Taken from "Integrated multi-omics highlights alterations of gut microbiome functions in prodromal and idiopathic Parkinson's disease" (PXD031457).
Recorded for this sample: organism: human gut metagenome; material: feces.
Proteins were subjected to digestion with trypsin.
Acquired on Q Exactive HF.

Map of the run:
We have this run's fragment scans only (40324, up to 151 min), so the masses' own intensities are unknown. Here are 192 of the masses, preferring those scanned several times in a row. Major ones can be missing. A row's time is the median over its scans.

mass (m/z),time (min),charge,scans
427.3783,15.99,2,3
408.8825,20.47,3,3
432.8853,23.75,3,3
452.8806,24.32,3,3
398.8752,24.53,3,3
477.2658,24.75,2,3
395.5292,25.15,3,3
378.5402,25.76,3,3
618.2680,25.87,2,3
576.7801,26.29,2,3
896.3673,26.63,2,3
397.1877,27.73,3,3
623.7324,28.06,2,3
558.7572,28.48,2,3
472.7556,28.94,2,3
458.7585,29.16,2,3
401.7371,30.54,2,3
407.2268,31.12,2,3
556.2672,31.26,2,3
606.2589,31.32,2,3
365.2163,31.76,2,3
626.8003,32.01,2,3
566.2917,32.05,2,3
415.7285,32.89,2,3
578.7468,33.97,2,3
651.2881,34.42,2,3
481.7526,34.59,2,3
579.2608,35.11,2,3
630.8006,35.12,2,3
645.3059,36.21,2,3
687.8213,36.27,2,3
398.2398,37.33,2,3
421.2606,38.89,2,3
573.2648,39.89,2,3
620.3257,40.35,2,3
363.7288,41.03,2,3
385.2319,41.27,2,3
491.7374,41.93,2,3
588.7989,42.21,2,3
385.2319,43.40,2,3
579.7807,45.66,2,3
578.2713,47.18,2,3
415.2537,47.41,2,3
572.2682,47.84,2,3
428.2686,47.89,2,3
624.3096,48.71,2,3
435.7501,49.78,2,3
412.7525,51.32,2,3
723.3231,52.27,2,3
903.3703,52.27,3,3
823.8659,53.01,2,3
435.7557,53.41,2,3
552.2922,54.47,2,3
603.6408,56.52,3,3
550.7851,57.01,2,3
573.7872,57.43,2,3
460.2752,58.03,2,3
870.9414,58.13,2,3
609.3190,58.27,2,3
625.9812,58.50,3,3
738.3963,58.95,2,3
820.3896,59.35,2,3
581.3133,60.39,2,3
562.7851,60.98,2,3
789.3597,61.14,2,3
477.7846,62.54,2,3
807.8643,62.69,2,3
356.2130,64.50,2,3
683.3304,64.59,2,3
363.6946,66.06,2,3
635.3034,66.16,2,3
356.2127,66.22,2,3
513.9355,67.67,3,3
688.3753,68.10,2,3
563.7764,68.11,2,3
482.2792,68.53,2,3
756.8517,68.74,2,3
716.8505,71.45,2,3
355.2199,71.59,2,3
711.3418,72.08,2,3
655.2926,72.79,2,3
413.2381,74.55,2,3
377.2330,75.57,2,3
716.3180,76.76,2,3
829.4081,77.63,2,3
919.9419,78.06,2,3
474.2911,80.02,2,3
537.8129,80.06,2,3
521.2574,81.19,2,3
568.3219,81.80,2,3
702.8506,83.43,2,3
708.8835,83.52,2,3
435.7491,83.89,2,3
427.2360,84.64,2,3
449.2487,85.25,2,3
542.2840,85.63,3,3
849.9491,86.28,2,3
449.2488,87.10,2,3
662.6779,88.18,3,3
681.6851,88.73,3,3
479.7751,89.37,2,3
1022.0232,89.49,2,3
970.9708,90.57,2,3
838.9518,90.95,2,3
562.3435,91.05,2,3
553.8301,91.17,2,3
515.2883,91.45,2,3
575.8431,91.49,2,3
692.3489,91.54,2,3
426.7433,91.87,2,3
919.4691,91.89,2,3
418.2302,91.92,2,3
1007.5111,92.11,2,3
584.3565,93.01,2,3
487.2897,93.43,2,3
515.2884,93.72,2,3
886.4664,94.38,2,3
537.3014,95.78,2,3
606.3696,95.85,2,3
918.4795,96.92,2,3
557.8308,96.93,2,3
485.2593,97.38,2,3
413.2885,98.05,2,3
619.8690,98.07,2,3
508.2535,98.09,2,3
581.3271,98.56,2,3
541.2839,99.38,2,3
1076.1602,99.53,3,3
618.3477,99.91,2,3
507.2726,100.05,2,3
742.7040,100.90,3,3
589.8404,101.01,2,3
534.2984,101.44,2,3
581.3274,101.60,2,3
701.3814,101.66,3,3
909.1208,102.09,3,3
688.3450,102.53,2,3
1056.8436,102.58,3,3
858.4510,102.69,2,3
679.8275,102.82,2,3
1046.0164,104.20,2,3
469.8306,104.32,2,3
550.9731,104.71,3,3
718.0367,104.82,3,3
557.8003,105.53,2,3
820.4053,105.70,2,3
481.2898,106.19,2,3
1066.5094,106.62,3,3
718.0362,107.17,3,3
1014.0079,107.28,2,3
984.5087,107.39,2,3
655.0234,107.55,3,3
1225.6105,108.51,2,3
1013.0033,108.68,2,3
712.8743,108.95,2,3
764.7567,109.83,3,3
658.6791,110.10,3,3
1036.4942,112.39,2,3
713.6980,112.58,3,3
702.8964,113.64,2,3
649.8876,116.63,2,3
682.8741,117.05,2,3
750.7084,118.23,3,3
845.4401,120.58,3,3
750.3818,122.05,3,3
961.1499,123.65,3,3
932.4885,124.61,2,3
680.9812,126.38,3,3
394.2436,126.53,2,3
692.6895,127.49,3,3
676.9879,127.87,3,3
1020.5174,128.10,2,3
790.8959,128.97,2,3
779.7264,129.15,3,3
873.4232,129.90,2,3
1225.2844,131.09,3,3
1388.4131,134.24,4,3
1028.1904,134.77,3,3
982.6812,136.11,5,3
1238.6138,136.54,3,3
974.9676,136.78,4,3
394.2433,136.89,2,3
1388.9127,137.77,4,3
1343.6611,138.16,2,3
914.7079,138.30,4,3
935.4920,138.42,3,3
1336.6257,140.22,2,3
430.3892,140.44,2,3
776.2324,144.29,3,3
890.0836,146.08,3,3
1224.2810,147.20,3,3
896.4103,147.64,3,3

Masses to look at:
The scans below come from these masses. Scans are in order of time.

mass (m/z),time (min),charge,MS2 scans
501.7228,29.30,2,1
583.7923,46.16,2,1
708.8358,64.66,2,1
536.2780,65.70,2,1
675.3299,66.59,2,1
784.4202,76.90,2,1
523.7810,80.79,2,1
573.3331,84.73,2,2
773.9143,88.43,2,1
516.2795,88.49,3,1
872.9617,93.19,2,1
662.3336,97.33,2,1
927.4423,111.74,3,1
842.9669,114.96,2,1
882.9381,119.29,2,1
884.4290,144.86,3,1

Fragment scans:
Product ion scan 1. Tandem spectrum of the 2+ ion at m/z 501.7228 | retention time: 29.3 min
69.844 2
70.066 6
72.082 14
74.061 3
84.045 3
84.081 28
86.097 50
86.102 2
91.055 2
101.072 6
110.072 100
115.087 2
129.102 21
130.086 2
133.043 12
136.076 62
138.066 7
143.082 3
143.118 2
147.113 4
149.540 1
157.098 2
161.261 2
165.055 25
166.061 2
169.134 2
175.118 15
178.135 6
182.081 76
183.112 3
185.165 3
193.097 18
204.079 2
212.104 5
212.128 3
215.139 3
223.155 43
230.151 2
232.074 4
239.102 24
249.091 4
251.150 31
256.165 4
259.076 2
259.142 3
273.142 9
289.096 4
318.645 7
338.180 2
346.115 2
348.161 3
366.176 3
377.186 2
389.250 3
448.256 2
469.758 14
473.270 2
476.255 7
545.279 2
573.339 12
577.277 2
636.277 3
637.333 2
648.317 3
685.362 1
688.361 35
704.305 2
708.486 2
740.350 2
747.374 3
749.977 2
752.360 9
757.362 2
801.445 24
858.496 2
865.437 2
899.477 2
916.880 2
Best candidate: KTM[Oxidation]VC[Carbamidomethyl]AGGY [very strong, 99%]
Marked peaks: 182.081 [y1] | 239.102 [y2] | 230.151 [b2] | 377.186 [b3] | 476.255 [b4] | 636.277 [b5] | 318.645 [b5^2] | 757.362 [b8-CH4SO] | 448.256 [a4] | 289.096 [internal C[Carbamidomethyl]AG] | 346.115 [internal C[Carbamidomethyl]AGG] | 348.161 [internal TM[Oxidation]V] | 72.082 [V immonium] | 74.061 [T immonium] | 84.081 [K-NH3 immonium] | 133.043 [C(cam) immonium] | 136.076 [Y immonium]

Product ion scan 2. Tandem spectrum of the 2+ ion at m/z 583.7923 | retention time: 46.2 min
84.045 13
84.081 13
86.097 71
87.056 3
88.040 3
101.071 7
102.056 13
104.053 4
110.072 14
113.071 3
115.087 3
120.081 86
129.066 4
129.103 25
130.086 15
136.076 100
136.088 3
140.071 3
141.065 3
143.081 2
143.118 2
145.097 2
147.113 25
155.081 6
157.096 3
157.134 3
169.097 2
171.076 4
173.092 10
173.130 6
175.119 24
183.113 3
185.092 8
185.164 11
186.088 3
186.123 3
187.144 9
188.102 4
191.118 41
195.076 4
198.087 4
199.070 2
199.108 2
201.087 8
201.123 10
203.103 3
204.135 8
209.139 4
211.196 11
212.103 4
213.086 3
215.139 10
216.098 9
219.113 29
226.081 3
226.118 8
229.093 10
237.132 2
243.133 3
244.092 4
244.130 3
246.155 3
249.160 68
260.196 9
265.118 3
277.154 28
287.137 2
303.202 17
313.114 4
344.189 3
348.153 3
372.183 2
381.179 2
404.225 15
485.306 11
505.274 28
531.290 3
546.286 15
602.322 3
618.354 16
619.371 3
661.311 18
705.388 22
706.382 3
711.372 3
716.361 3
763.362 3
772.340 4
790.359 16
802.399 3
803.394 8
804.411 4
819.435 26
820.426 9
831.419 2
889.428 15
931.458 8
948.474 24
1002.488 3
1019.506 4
Best candidate: FAENSLTGTAR [very strong, 98%]
Marked peaks: 175.119 [y1] | 246.155 [y2] | 404.225 [y4] | 505.274 [y5] | 618.354 [y6] | 705.388 [y7] | 819.435 [y8] | 948.474 [y9] | 1019.506 [y10] | 219.113 [b2] | 348.153 [b3] | 763.362 [b7] | 244.130 [y5-H2O^2] | 344.189 [y7-H2O^2] | 931.458 [y9-NH3] | 1002.488 [y10-NH3] | 191.118 [a2] | 84.045 [E-H2O immonium] | 86.097 [L/I immonium] | 87.056 [N immonium] | 102.056 [E immonium] | 120.081 [F immonium] | 706.382 [y7 iso1] | 820.426 [y8 iso1]

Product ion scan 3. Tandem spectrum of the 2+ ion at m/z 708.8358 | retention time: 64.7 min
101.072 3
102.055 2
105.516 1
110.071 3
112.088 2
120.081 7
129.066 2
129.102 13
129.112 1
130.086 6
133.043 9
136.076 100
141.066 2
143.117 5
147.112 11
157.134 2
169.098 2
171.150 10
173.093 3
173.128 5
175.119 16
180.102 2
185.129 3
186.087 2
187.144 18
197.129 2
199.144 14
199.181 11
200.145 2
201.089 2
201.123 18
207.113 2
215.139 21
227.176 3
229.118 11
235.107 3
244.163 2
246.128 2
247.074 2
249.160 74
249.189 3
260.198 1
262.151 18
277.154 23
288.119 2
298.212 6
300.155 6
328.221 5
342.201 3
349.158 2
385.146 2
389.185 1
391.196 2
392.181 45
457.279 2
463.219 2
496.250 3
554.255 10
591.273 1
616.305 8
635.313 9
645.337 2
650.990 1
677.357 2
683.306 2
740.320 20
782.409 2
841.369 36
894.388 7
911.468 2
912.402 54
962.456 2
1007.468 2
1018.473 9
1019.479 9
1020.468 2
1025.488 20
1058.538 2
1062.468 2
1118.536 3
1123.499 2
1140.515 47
Best candidate: YIDIATGEYESR [very strong, 99%]
Marked peaks: 175.119 [y1] | 262.151 [y2] | 391.196 [y3] | 554.255 [y4] | 740.320 [y6] | 841.369 [y7] | 912.402 [y8] | 1025.488 [y9] | 1140.515 [y10] | 277.154 [b2] | 392.181 [b3] | 894.388 [y8-H2O] | 1007.468 [y9-H2O] | 1123.499 [y10-NH3] | 249.160 [a2] | 157.134 [internal IA-CO] | 173.093 [internal AT] | 185.129 [internal IA] | 201.123 [internal ID-CO] | 229.118 [internal ID] | 288.119 [internal TGE] | 300.155 [internal DIA] | 342.201 [internal IDI] | 102.055 [E immonium] | 112.088 [R-NH3 immonium] | 129.112 [R immonium] | 136.076 [Y immonium]

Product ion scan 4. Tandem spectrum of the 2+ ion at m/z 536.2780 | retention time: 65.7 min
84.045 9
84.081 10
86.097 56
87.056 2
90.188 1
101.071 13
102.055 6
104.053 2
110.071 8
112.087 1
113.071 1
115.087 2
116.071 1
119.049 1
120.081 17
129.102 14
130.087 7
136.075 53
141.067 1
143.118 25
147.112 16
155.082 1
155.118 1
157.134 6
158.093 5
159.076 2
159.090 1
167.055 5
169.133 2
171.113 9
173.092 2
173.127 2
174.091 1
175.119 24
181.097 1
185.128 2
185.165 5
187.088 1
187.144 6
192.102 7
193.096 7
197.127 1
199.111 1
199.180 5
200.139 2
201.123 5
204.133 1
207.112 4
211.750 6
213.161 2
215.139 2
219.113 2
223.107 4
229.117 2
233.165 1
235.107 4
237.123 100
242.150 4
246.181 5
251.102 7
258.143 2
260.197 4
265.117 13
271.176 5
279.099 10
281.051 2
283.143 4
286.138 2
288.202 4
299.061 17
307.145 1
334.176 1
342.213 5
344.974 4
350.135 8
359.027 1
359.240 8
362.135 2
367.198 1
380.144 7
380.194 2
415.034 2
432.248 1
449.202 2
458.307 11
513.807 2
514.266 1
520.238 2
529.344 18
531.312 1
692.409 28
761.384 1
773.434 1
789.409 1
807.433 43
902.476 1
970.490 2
Best candidate: TYDYAVALR [very strong, 99%]
Marked peaks: 175.119 [y1] | 288.202 [y2] | 359.240 [y3] | 458.307 [y4] | 529.344 [y5] | 692.409 [y6] | 807.433 [y7] | 970.490 [y8] | 265.117 [b2] | 380.144 [b3] | 158.093 [y1-NH3] | 271.176 [y2-NH3] | 342.213 [y3-NH3] | 362.135 [b3-H2O] | 237.123 [a2] | 143.118 [internal AV-CO] | 157.134 [internal AL-CO] | 171.113 [internal AV] | 185.128 [internal AL] | 207.112 [internal YA-CO] | 235.107 [internal YA] | 242.150 [internal AVA] | 251.102 [internal YD-CO] | 279.099 [internal YD] | 334.176 [internal YAV] | 350.135 [internal DYA] | 449.202 [internal DYAV] | 86.097 [L/I immonium] | 112.087 [R-NH3 immonium] | 136.075 [Y immonium]

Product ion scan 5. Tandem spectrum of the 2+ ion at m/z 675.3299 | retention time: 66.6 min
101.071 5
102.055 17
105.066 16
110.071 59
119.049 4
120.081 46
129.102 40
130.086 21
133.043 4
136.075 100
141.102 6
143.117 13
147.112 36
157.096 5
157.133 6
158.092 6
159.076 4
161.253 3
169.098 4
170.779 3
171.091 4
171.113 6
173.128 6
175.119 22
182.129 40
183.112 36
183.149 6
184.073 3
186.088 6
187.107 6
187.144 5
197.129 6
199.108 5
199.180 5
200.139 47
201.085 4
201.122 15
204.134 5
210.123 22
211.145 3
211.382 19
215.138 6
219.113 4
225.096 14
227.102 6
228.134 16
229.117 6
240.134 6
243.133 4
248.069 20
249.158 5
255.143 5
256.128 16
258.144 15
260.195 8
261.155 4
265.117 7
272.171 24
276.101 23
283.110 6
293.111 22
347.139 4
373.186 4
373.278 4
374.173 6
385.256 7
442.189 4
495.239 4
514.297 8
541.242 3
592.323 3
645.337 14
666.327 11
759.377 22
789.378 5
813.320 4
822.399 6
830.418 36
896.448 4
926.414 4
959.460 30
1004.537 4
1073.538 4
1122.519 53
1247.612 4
Best candidate: QVYEANMELPR [very strong, 99%]
Marked peaks: 175.119 [y1] | 272.171 [y2] | 385.256 [y3] | 514.297 [y4] | 645.337 [y5] | 759.377 [y6] | 830.418 [y7] | 959.460 [y8] | 1122.519 [y9] | 228.134 [b2] | 158.092 [y1-NH3] | 255.143 [y2-NH3] | 210.123 [b2-H2O] | 373.186 [b3-H2O] | 374.173 [b3-NH3] | 101.071 [a1] | 200.139 [a2] | 666.327 [p-H2O^2] | 102.055 [E immonium] | 136.075 [Y immonium]

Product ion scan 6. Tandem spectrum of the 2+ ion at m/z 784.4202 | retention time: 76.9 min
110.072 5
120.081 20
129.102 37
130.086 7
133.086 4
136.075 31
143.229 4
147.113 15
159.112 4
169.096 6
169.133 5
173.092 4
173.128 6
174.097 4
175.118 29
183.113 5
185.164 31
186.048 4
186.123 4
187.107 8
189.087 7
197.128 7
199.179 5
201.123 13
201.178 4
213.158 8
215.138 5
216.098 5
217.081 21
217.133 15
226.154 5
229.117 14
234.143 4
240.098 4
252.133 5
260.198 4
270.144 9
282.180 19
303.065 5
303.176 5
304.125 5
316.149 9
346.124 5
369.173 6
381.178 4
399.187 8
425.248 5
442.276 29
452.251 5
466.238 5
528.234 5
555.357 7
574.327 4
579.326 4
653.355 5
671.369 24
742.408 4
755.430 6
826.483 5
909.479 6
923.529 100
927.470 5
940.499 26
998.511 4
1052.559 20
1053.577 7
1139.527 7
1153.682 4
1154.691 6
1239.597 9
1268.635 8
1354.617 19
Best candidate: VSLSEEPAAEIPVAR [very strong, 99%]
Marked peaks: 175.118 [y1] | 442.276 [y4] | 555.357 [y5] | 755.430 [y7] | 826.483 [y8] | 923.529 [y9] | 1052.559 [y10] | 1268.635 [y12] | 187.107 [b2] | 425.248 [y4-NH3] | 169.096 [b2-H2O] | 282.180 [b3-H2O] | 159.112 [a2] | 346.124 [internal SEE] | 369.173 [internal EPAA] | 1053.577 [y10 iso1]

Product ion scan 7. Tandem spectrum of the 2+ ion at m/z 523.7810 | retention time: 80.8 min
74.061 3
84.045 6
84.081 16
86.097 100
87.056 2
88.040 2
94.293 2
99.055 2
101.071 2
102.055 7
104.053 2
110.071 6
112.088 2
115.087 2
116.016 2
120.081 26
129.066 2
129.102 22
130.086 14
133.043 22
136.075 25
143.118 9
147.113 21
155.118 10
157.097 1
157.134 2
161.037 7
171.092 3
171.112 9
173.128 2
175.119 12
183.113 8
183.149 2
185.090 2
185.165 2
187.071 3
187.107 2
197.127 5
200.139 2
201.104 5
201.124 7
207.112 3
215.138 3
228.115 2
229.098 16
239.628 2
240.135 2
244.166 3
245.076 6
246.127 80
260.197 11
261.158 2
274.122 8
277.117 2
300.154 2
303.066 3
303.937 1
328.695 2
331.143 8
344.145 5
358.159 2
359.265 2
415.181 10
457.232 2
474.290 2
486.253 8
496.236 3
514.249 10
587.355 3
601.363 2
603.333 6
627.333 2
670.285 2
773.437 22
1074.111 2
Best candidate: C[Carbamidomethyl]LGIEDVIK [very strong, 99%]
Marked peaks: 147.113 [y1] | 260.197 [y2] | 359.265 [y3] | 474.290 [y4] | 603.333 [y5] | 773.437 [y7] | 274.122 [b2] | 331.143 [b3] | 129.102 [y1-H2O] | 130.086 [y1-NH3] | 670.285 [b6-H2O] | 133.043 [a1] | 246.127 [a2] | 143.118 [internal LG-CO] | 171.112 [internal LG] | 245.076 [internal ED] | 300.154 [internal GIE] | 344.145 [internal EDV] | 358.159 [internal IED] | 415.181 [internal GIED] | 457.232 [internal IEDV] | 84.045 [E-H2O immonium] | 84.081 [K-NH3 immonium] | 86.097 [L/I immonium] | 88.040 [D immonium] | 102.055 [E immonium]

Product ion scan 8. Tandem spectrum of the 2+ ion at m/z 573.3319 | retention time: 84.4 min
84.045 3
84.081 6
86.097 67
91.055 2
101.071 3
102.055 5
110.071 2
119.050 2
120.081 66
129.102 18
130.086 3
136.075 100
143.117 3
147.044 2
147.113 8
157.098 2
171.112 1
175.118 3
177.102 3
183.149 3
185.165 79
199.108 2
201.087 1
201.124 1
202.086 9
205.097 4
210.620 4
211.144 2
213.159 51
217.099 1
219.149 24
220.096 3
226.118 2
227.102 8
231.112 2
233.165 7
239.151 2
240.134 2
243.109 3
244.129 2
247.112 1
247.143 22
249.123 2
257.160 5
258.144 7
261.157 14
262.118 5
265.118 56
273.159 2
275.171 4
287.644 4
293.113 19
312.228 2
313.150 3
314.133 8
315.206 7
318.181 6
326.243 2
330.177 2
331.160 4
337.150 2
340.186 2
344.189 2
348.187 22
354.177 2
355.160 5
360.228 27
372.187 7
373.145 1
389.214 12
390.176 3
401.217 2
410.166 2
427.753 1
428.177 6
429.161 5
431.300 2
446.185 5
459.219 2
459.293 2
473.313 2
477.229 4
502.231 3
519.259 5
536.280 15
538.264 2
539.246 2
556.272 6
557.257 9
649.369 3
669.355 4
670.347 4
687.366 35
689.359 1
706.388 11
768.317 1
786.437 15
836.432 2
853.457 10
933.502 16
Best candidate: VLFVLPESNK [very strong, 99%]
Marked peaks: 147.113 [y1] | 261.157 [y2] | 348.187 [y3] | 477.229 [y4] | 287.644 [y5^2] | 687.366 [y6] | 344.189 [y6^2] | 786.437 [y7] | 933.502 [y8] | 213.159 [b2] | 360.228 [b3] | 459.293 [b4] | 129.102 [y1-H2O] | 130.086 [y1-NH3] | 244.129 [y2-NH3] | 330.177 [y3-H2O] | 331.160 [y3-NH3] | 459.219 [y4-H2O] | 556.272 [y5-H2O] | 557.257 [y5-NH3] | 669.355 [y6-H2O] | 185.165 [a2] | 431.300 [a4] | 183.149 [internal LP-CO] | 199.108 [internal PE-CO] | 202.086 [internal SN] | 211.144 [internal LP] | 219.149 [internal FV-CO] | 227.102 [internal PE] | 247.143 [internal FV] | 314.133 [internal PES] | 340.186 [internal LPE] | 428.177 [internal PESN] | 473.313 [internal LFVL] | 84.045 [E-H2O immonium] | 84.081 [K-NH3 immonium] | 86.097 [L/I immonium] | 102.055 [E immonium] | 120.081 [F immonium] | 670.347 [y6-H2O iso1]

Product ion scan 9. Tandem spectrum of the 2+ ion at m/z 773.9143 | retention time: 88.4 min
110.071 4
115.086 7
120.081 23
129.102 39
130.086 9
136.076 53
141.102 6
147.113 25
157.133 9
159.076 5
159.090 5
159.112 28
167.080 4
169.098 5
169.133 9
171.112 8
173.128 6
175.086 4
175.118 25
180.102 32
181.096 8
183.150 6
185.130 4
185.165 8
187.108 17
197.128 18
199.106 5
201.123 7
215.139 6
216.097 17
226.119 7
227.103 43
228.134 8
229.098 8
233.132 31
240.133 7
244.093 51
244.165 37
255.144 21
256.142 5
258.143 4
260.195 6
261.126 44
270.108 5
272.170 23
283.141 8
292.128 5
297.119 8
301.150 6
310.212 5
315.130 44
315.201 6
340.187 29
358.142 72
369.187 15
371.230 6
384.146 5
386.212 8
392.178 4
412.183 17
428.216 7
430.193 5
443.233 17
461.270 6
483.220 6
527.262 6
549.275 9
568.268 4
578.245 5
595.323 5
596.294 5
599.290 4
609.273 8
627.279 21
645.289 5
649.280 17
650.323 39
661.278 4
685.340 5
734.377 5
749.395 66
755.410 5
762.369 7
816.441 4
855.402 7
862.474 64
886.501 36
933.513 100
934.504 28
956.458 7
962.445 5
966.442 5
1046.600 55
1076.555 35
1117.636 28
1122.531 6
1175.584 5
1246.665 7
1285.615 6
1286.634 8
Best candidate: SVNEALAIVTYNPR [very strong, 99%]
Marked peaks: 175.118 [y1] | 272.170 [y2] | 386.212 [y3] | 549.275 [y4] | 650.323 [y5] | 749.395 [y6] | 862.474 [y7] | 933.513 [y8] | 1046.600 [y9] | 1117.636 [y10] | 1246.665 [y11] | 187.108 [b2] | 301.150 [b3] | 430.193 [b4] | 685.340 [b7] | 255.144 [y2-NH3] | 369.187 [y3-NH3] | 169.098 [b2-H2O] | 283.141 [b3-H2O] | 412.183 [b4-H2O] | 483.220 [b5-H2O] | 596.294 [b6-H2O] | 159.112 [a2] | 297.119 [internal NEA-H2O] | 315.130 [internal NEA] | 428.216 [internal NEAL] | 136.076 [Y immonium] | 934.504 [y8 iso1]

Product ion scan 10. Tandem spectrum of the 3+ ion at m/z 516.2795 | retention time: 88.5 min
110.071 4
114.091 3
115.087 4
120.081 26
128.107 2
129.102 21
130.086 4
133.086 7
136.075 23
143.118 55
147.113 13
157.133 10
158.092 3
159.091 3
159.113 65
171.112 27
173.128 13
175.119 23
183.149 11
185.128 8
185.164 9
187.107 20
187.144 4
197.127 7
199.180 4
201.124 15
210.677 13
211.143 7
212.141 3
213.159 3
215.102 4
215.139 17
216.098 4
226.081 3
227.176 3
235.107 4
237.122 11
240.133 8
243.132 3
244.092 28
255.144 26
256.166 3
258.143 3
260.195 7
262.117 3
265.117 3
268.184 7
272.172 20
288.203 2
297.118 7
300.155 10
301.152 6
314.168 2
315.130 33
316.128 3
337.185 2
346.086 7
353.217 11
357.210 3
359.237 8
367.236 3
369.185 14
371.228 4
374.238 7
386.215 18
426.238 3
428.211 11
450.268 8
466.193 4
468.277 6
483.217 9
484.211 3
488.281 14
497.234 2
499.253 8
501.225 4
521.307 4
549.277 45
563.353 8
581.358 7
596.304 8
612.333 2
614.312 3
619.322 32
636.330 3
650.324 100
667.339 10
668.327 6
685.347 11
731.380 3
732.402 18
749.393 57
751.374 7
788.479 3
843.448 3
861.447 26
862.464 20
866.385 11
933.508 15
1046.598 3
The same neutral mass as scan 9, at another charge and at about the same time. The peaks in common include scan 9's y2, y3, y4, y5, y6, y7, y8 and y9.
Best candidate: SVNEALAIVTYNPR [very strong, 99%]
Marked peaks: 175.119 [y1] | 272.172 [y2] | 386.215 [y3] | 549.277 [y4] | 650.324 [y5] | 749.393 [y6] | 862.464 [y7] | 933.508 [y8] | 1046.598 [y9] | 187.107 [b2] | 301.152 [b3] | 501.225 [b5] | 614.312 [b6] | 685.347 [b7] | 158.092 [y1-NH3] | 255.144 [y2-NH3] | 369.185 [y3-NH3] | 731.380 [y6-H2O] | 483.217 [b5-H2O] | 484.211 [b5-NH3] | 596.304 [b6-H2O] | 667.339 [b7-H2O] | 668.327 [b7-NH3] | 159.113 [a2] | 157.133 [internal AL-CO] | 173.128 [internal VT-CO] | 185.128 [internal AL] | 185.164 [internal IV-CO] | 201.124 [internal VT] | 213.159 [internal IV] | 216.098 [internal NE-CO] | 226.081 [internal NE-H2O] | 237.122 [internal TY-CO] | 244.092 [internal NE] | 256.166 [internal ALA] | 265.117 [internal TY] | 297.118 [internal NEA-H2O] | 314.168 [internal EAL] | 315.130 [internal NEA] | 428.211 [internal NEAL] | 136.075 [Y immonium] | 316.128 [internal NEA iso1]

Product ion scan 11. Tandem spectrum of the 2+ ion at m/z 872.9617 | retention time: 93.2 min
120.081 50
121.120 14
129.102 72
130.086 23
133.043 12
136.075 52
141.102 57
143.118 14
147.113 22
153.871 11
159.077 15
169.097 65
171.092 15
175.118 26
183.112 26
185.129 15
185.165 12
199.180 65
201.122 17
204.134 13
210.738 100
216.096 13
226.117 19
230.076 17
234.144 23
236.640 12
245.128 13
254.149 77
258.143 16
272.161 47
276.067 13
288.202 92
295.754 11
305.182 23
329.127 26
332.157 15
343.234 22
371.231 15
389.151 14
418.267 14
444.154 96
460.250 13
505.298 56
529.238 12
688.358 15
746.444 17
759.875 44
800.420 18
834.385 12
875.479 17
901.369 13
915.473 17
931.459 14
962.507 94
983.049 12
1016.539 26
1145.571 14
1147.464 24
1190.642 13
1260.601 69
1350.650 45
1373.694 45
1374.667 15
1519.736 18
Best candidate: IIPAC[Carbamidomethyl]DISEQISLASK [very strong, 99%]
Marked peaks: 147.113 [y1] | 234.144 [y2] | 305.182 [y3] | 418.267 [y4] | 505.298 [y5] | 746.444 [y7] | 875.479 [y8] | 962.507 [y9] | 1190.642 [y11] | 1350.650 [y12] | 759.875 [y14^2] | 129.102 [y1-H2O] | 130.086 [y1-NH3] | 199.180 [a2] | 254.149 [internal SLA-H2O] | 272.161 [internal SLA] | 329.127 [internal PAC[Carbamidomethyl]] | 389.151 [internal C[Carbamidomethyl]DI] | 444.154 [internal PAC[Carbamidomethyl]D] | 133.043 [C(cam) immonium]

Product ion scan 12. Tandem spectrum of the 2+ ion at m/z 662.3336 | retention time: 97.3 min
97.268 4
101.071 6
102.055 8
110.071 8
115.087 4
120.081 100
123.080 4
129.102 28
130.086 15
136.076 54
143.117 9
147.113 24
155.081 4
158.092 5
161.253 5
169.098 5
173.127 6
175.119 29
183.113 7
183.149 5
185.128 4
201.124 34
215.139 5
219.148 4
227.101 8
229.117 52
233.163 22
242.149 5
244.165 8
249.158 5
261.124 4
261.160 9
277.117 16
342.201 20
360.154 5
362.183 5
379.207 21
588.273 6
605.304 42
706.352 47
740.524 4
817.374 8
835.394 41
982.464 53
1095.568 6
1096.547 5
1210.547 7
Best candidate: IDIFETPEFGR [very strong, 99%]
Marked peaks: 175.119 [y1] | 379.207 [y3] | 605.304 [y5] | 706.352 [y6] | 835.394 [y7] | 982.464 [y8] | 229.117 [b2] | 342.201 [b3] | 158.092 [y1-NH3] | 362.183 [y3-NH3] | 588.273 [y5-NH3] | 817.374 [y7-H2O] | 201.124 [a2] | 227.101 [internal PE] | 233.163 [internal IF-CO] | 261.160 [internal IF] | 277.117 [internal FE] | 102.055 [E immonium] | 120.081 [F immonium]

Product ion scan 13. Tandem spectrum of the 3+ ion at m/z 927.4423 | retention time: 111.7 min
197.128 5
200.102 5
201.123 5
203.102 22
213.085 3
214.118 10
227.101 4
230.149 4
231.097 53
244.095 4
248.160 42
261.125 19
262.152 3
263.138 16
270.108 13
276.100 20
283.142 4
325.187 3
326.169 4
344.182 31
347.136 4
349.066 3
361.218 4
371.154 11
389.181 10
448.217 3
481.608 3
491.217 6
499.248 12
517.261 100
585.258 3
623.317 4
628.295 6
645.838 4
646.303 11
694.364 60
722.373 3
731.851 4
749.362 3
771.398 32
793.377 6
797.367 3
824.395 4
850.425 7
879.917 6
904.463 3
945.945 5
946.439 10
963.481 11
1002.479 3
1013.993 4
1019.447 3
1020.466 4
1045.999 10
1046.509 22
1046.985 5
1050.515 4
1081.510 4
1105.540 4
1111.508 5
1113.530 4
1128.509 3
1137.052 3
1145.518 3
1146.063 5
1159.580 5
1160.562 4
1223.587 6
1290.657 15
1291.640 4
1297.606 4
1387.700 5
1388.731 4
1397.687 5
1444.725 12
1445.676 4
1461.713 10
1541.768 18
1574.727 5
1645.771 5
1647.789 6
Best candidate: TELM[Oxidation]QASLDQSVTHLM[Oxidation]GLFEPGDTK [very strong, 99%]
Marked peaks: 248.160 [y2] | 517.261 [y5] | 646.303 [y6] | 793.377 [y7] | 963.481 [y9] | 1223.587 [y11] | 1461.713 [y13] | 1647.789 [y15] | 824.395 [y15^2] | 945.945 [y17^2] | 1002.479 [y18^2] | 1045.999 [y19^2] | 1081.510 [y20^2] | 1145.518 [y21^2] | 231.097 [b2] | 344.182 [b3] | 491.217 [b4] | 230.149 [y2-H2O] | 499.248 [y5-H2O] | 628.295 [y6-H2O] | 946.439 [y9-NH3] | 1046.509 [y10-CH4SO] | 1397.687 [y13-CH4SO] | 722.373 [y13-H2O^2] | 879.917 [y16-NH3^2] | 1013.993 [y19-CH4SO^2] | 1137.052 [y21-NH3^2] | 213.085 [b2-H2O] | 326.169 [b3-H2O] | 203.102 [a2] | 200.102 [internal QA] | 201.123 [internal SL] | 227.101 [internal EP] | 244.095 [internal DQ] | 261.125 [internal LM[Oxidation]] | 270.108 [internal PGD] | 276.100 [internal M[Oxidation]Q] | 347.136 [internal M[Oxidation]QA] | 371.154 [internal PGDT] | 389.181 [internal LM[Oxidation]Q]

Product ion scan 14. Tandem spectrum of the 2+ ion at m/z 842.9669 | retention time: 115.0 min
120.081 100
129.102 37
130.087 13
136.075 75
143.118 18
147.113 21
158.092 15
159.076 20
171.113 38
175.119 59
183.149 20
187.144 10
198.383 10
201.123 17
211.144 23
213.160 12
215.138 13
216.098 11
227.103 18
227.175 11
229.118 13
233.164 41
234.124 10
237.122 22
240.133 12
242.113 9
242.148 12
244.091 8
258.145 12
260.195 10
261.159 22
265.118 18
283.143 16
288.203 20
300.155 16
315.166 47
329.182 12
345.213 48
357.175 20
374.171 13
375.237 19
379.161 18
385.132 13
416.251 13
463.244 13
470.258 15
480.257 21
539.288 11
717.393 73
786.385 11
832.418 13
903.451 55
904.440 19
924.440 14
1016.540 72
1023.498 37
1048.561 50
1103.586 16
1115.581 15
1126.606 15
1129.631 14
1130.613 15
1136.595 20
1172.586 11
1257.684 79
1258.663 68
Best candidate: SAVGIGALLADGIGDTVR [very strong, 99%]
Marked peaks: 175.119 [y1] | 375.237 [y3] | 717.393 [y7] | 832.418 [y8] | 903.451 [y9] | 1016.540 [y10] | 1129.631 [y11] | 1257.684 [y13] | 159.076 [b2] | 258.145 [b3] | 315.166 [b4] | 158.092 [y1-NH3] | 240.133 [b3-H2O] | 242.148 [internal IGA] | 244.091 [internal ADG] | 300.155 [internal LAD] | 357.175 [internal LADG] | 904.440 [y9 iso1]

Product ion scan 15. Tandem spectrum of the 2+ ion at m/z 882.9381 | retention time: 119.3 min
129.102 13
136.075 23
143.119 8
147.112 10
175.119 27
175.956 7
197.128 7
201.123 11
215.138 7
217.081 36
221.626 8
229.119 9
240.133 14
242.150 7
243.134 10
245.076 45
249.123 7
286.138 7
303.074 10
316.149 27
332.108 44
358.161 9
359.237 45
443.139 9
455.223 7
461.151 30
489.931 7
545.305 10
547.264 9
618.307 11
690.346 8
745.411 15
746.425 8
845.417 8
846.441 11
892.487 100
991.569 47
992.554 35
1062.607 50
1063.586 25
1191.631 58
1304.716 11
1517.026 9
Best candidate: TDDELEAVFTVADALR [very strong, 99%]
Marked peaks: 175.119 [y1] | 359.237 [y3] | 545.305 [y5] | 745.411 [y7] | 892.487 [y8] | 991.569 [y9] | 1062.607 [y10] | 1191.631 [y11] | 1304.716 [y12] | 217.081 [b2] | 332.108 [b3] | 461.151 [b4] | 443.139 [b4-H2O] | 201.123 [internal TV] | 215.138 [internal EL-CO] | 243.134 [internal EL] | 245.076 [internal DE] | 249.123 [internal FT] | 286.138 [internal VAD] | 358.161 [internal DEL] | 746.425 [y7 iso1]

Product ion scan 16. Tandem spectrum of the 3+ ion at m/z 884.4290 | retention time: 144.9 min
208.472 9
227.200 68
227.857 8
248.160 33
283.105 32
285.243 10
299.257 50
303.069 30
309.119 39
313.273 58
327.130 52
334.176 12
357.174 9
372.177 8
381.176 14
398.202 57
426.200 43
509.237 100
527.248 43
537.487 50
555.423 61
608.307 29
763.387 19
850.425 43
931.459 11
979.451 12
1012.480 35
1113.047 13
Best candidate: not identified

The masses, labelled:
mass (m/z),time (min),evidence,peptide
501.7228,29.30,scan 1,KTM[Oxidation]VC[Carbamidomethyl]AGGY
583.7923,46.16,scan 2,FAENSLTGTAR
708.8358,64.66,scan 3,YIDIATGEYESR
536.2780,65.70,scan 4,TYDYAVALR
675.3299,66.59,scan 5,QVYEANMELPR
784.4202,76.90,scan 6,VSLSEEPAAEIPVAR
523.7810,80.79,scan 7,C[Carbamidomethyl]LGIEDVIK
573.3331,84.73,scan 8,VLFVLPESNK
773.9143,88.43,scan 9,SVNEALAIVTYNPR
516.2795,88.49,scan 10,SVNEALAIVTYNPR
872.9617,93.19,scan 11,IIPAC[Carbamidomethyl]DISEQISLASK
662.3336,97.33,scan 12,IDIFETPEFGR
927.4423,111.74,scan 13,TELM[Oxidation]QASLDQSVTHLM[Oxidation]GLFEPGDTK
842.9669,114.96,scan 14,SAVGIGALLADGIGDTVR
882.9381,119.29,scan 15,TDDELEAVFTVADALR
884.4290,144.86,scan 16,unlabelled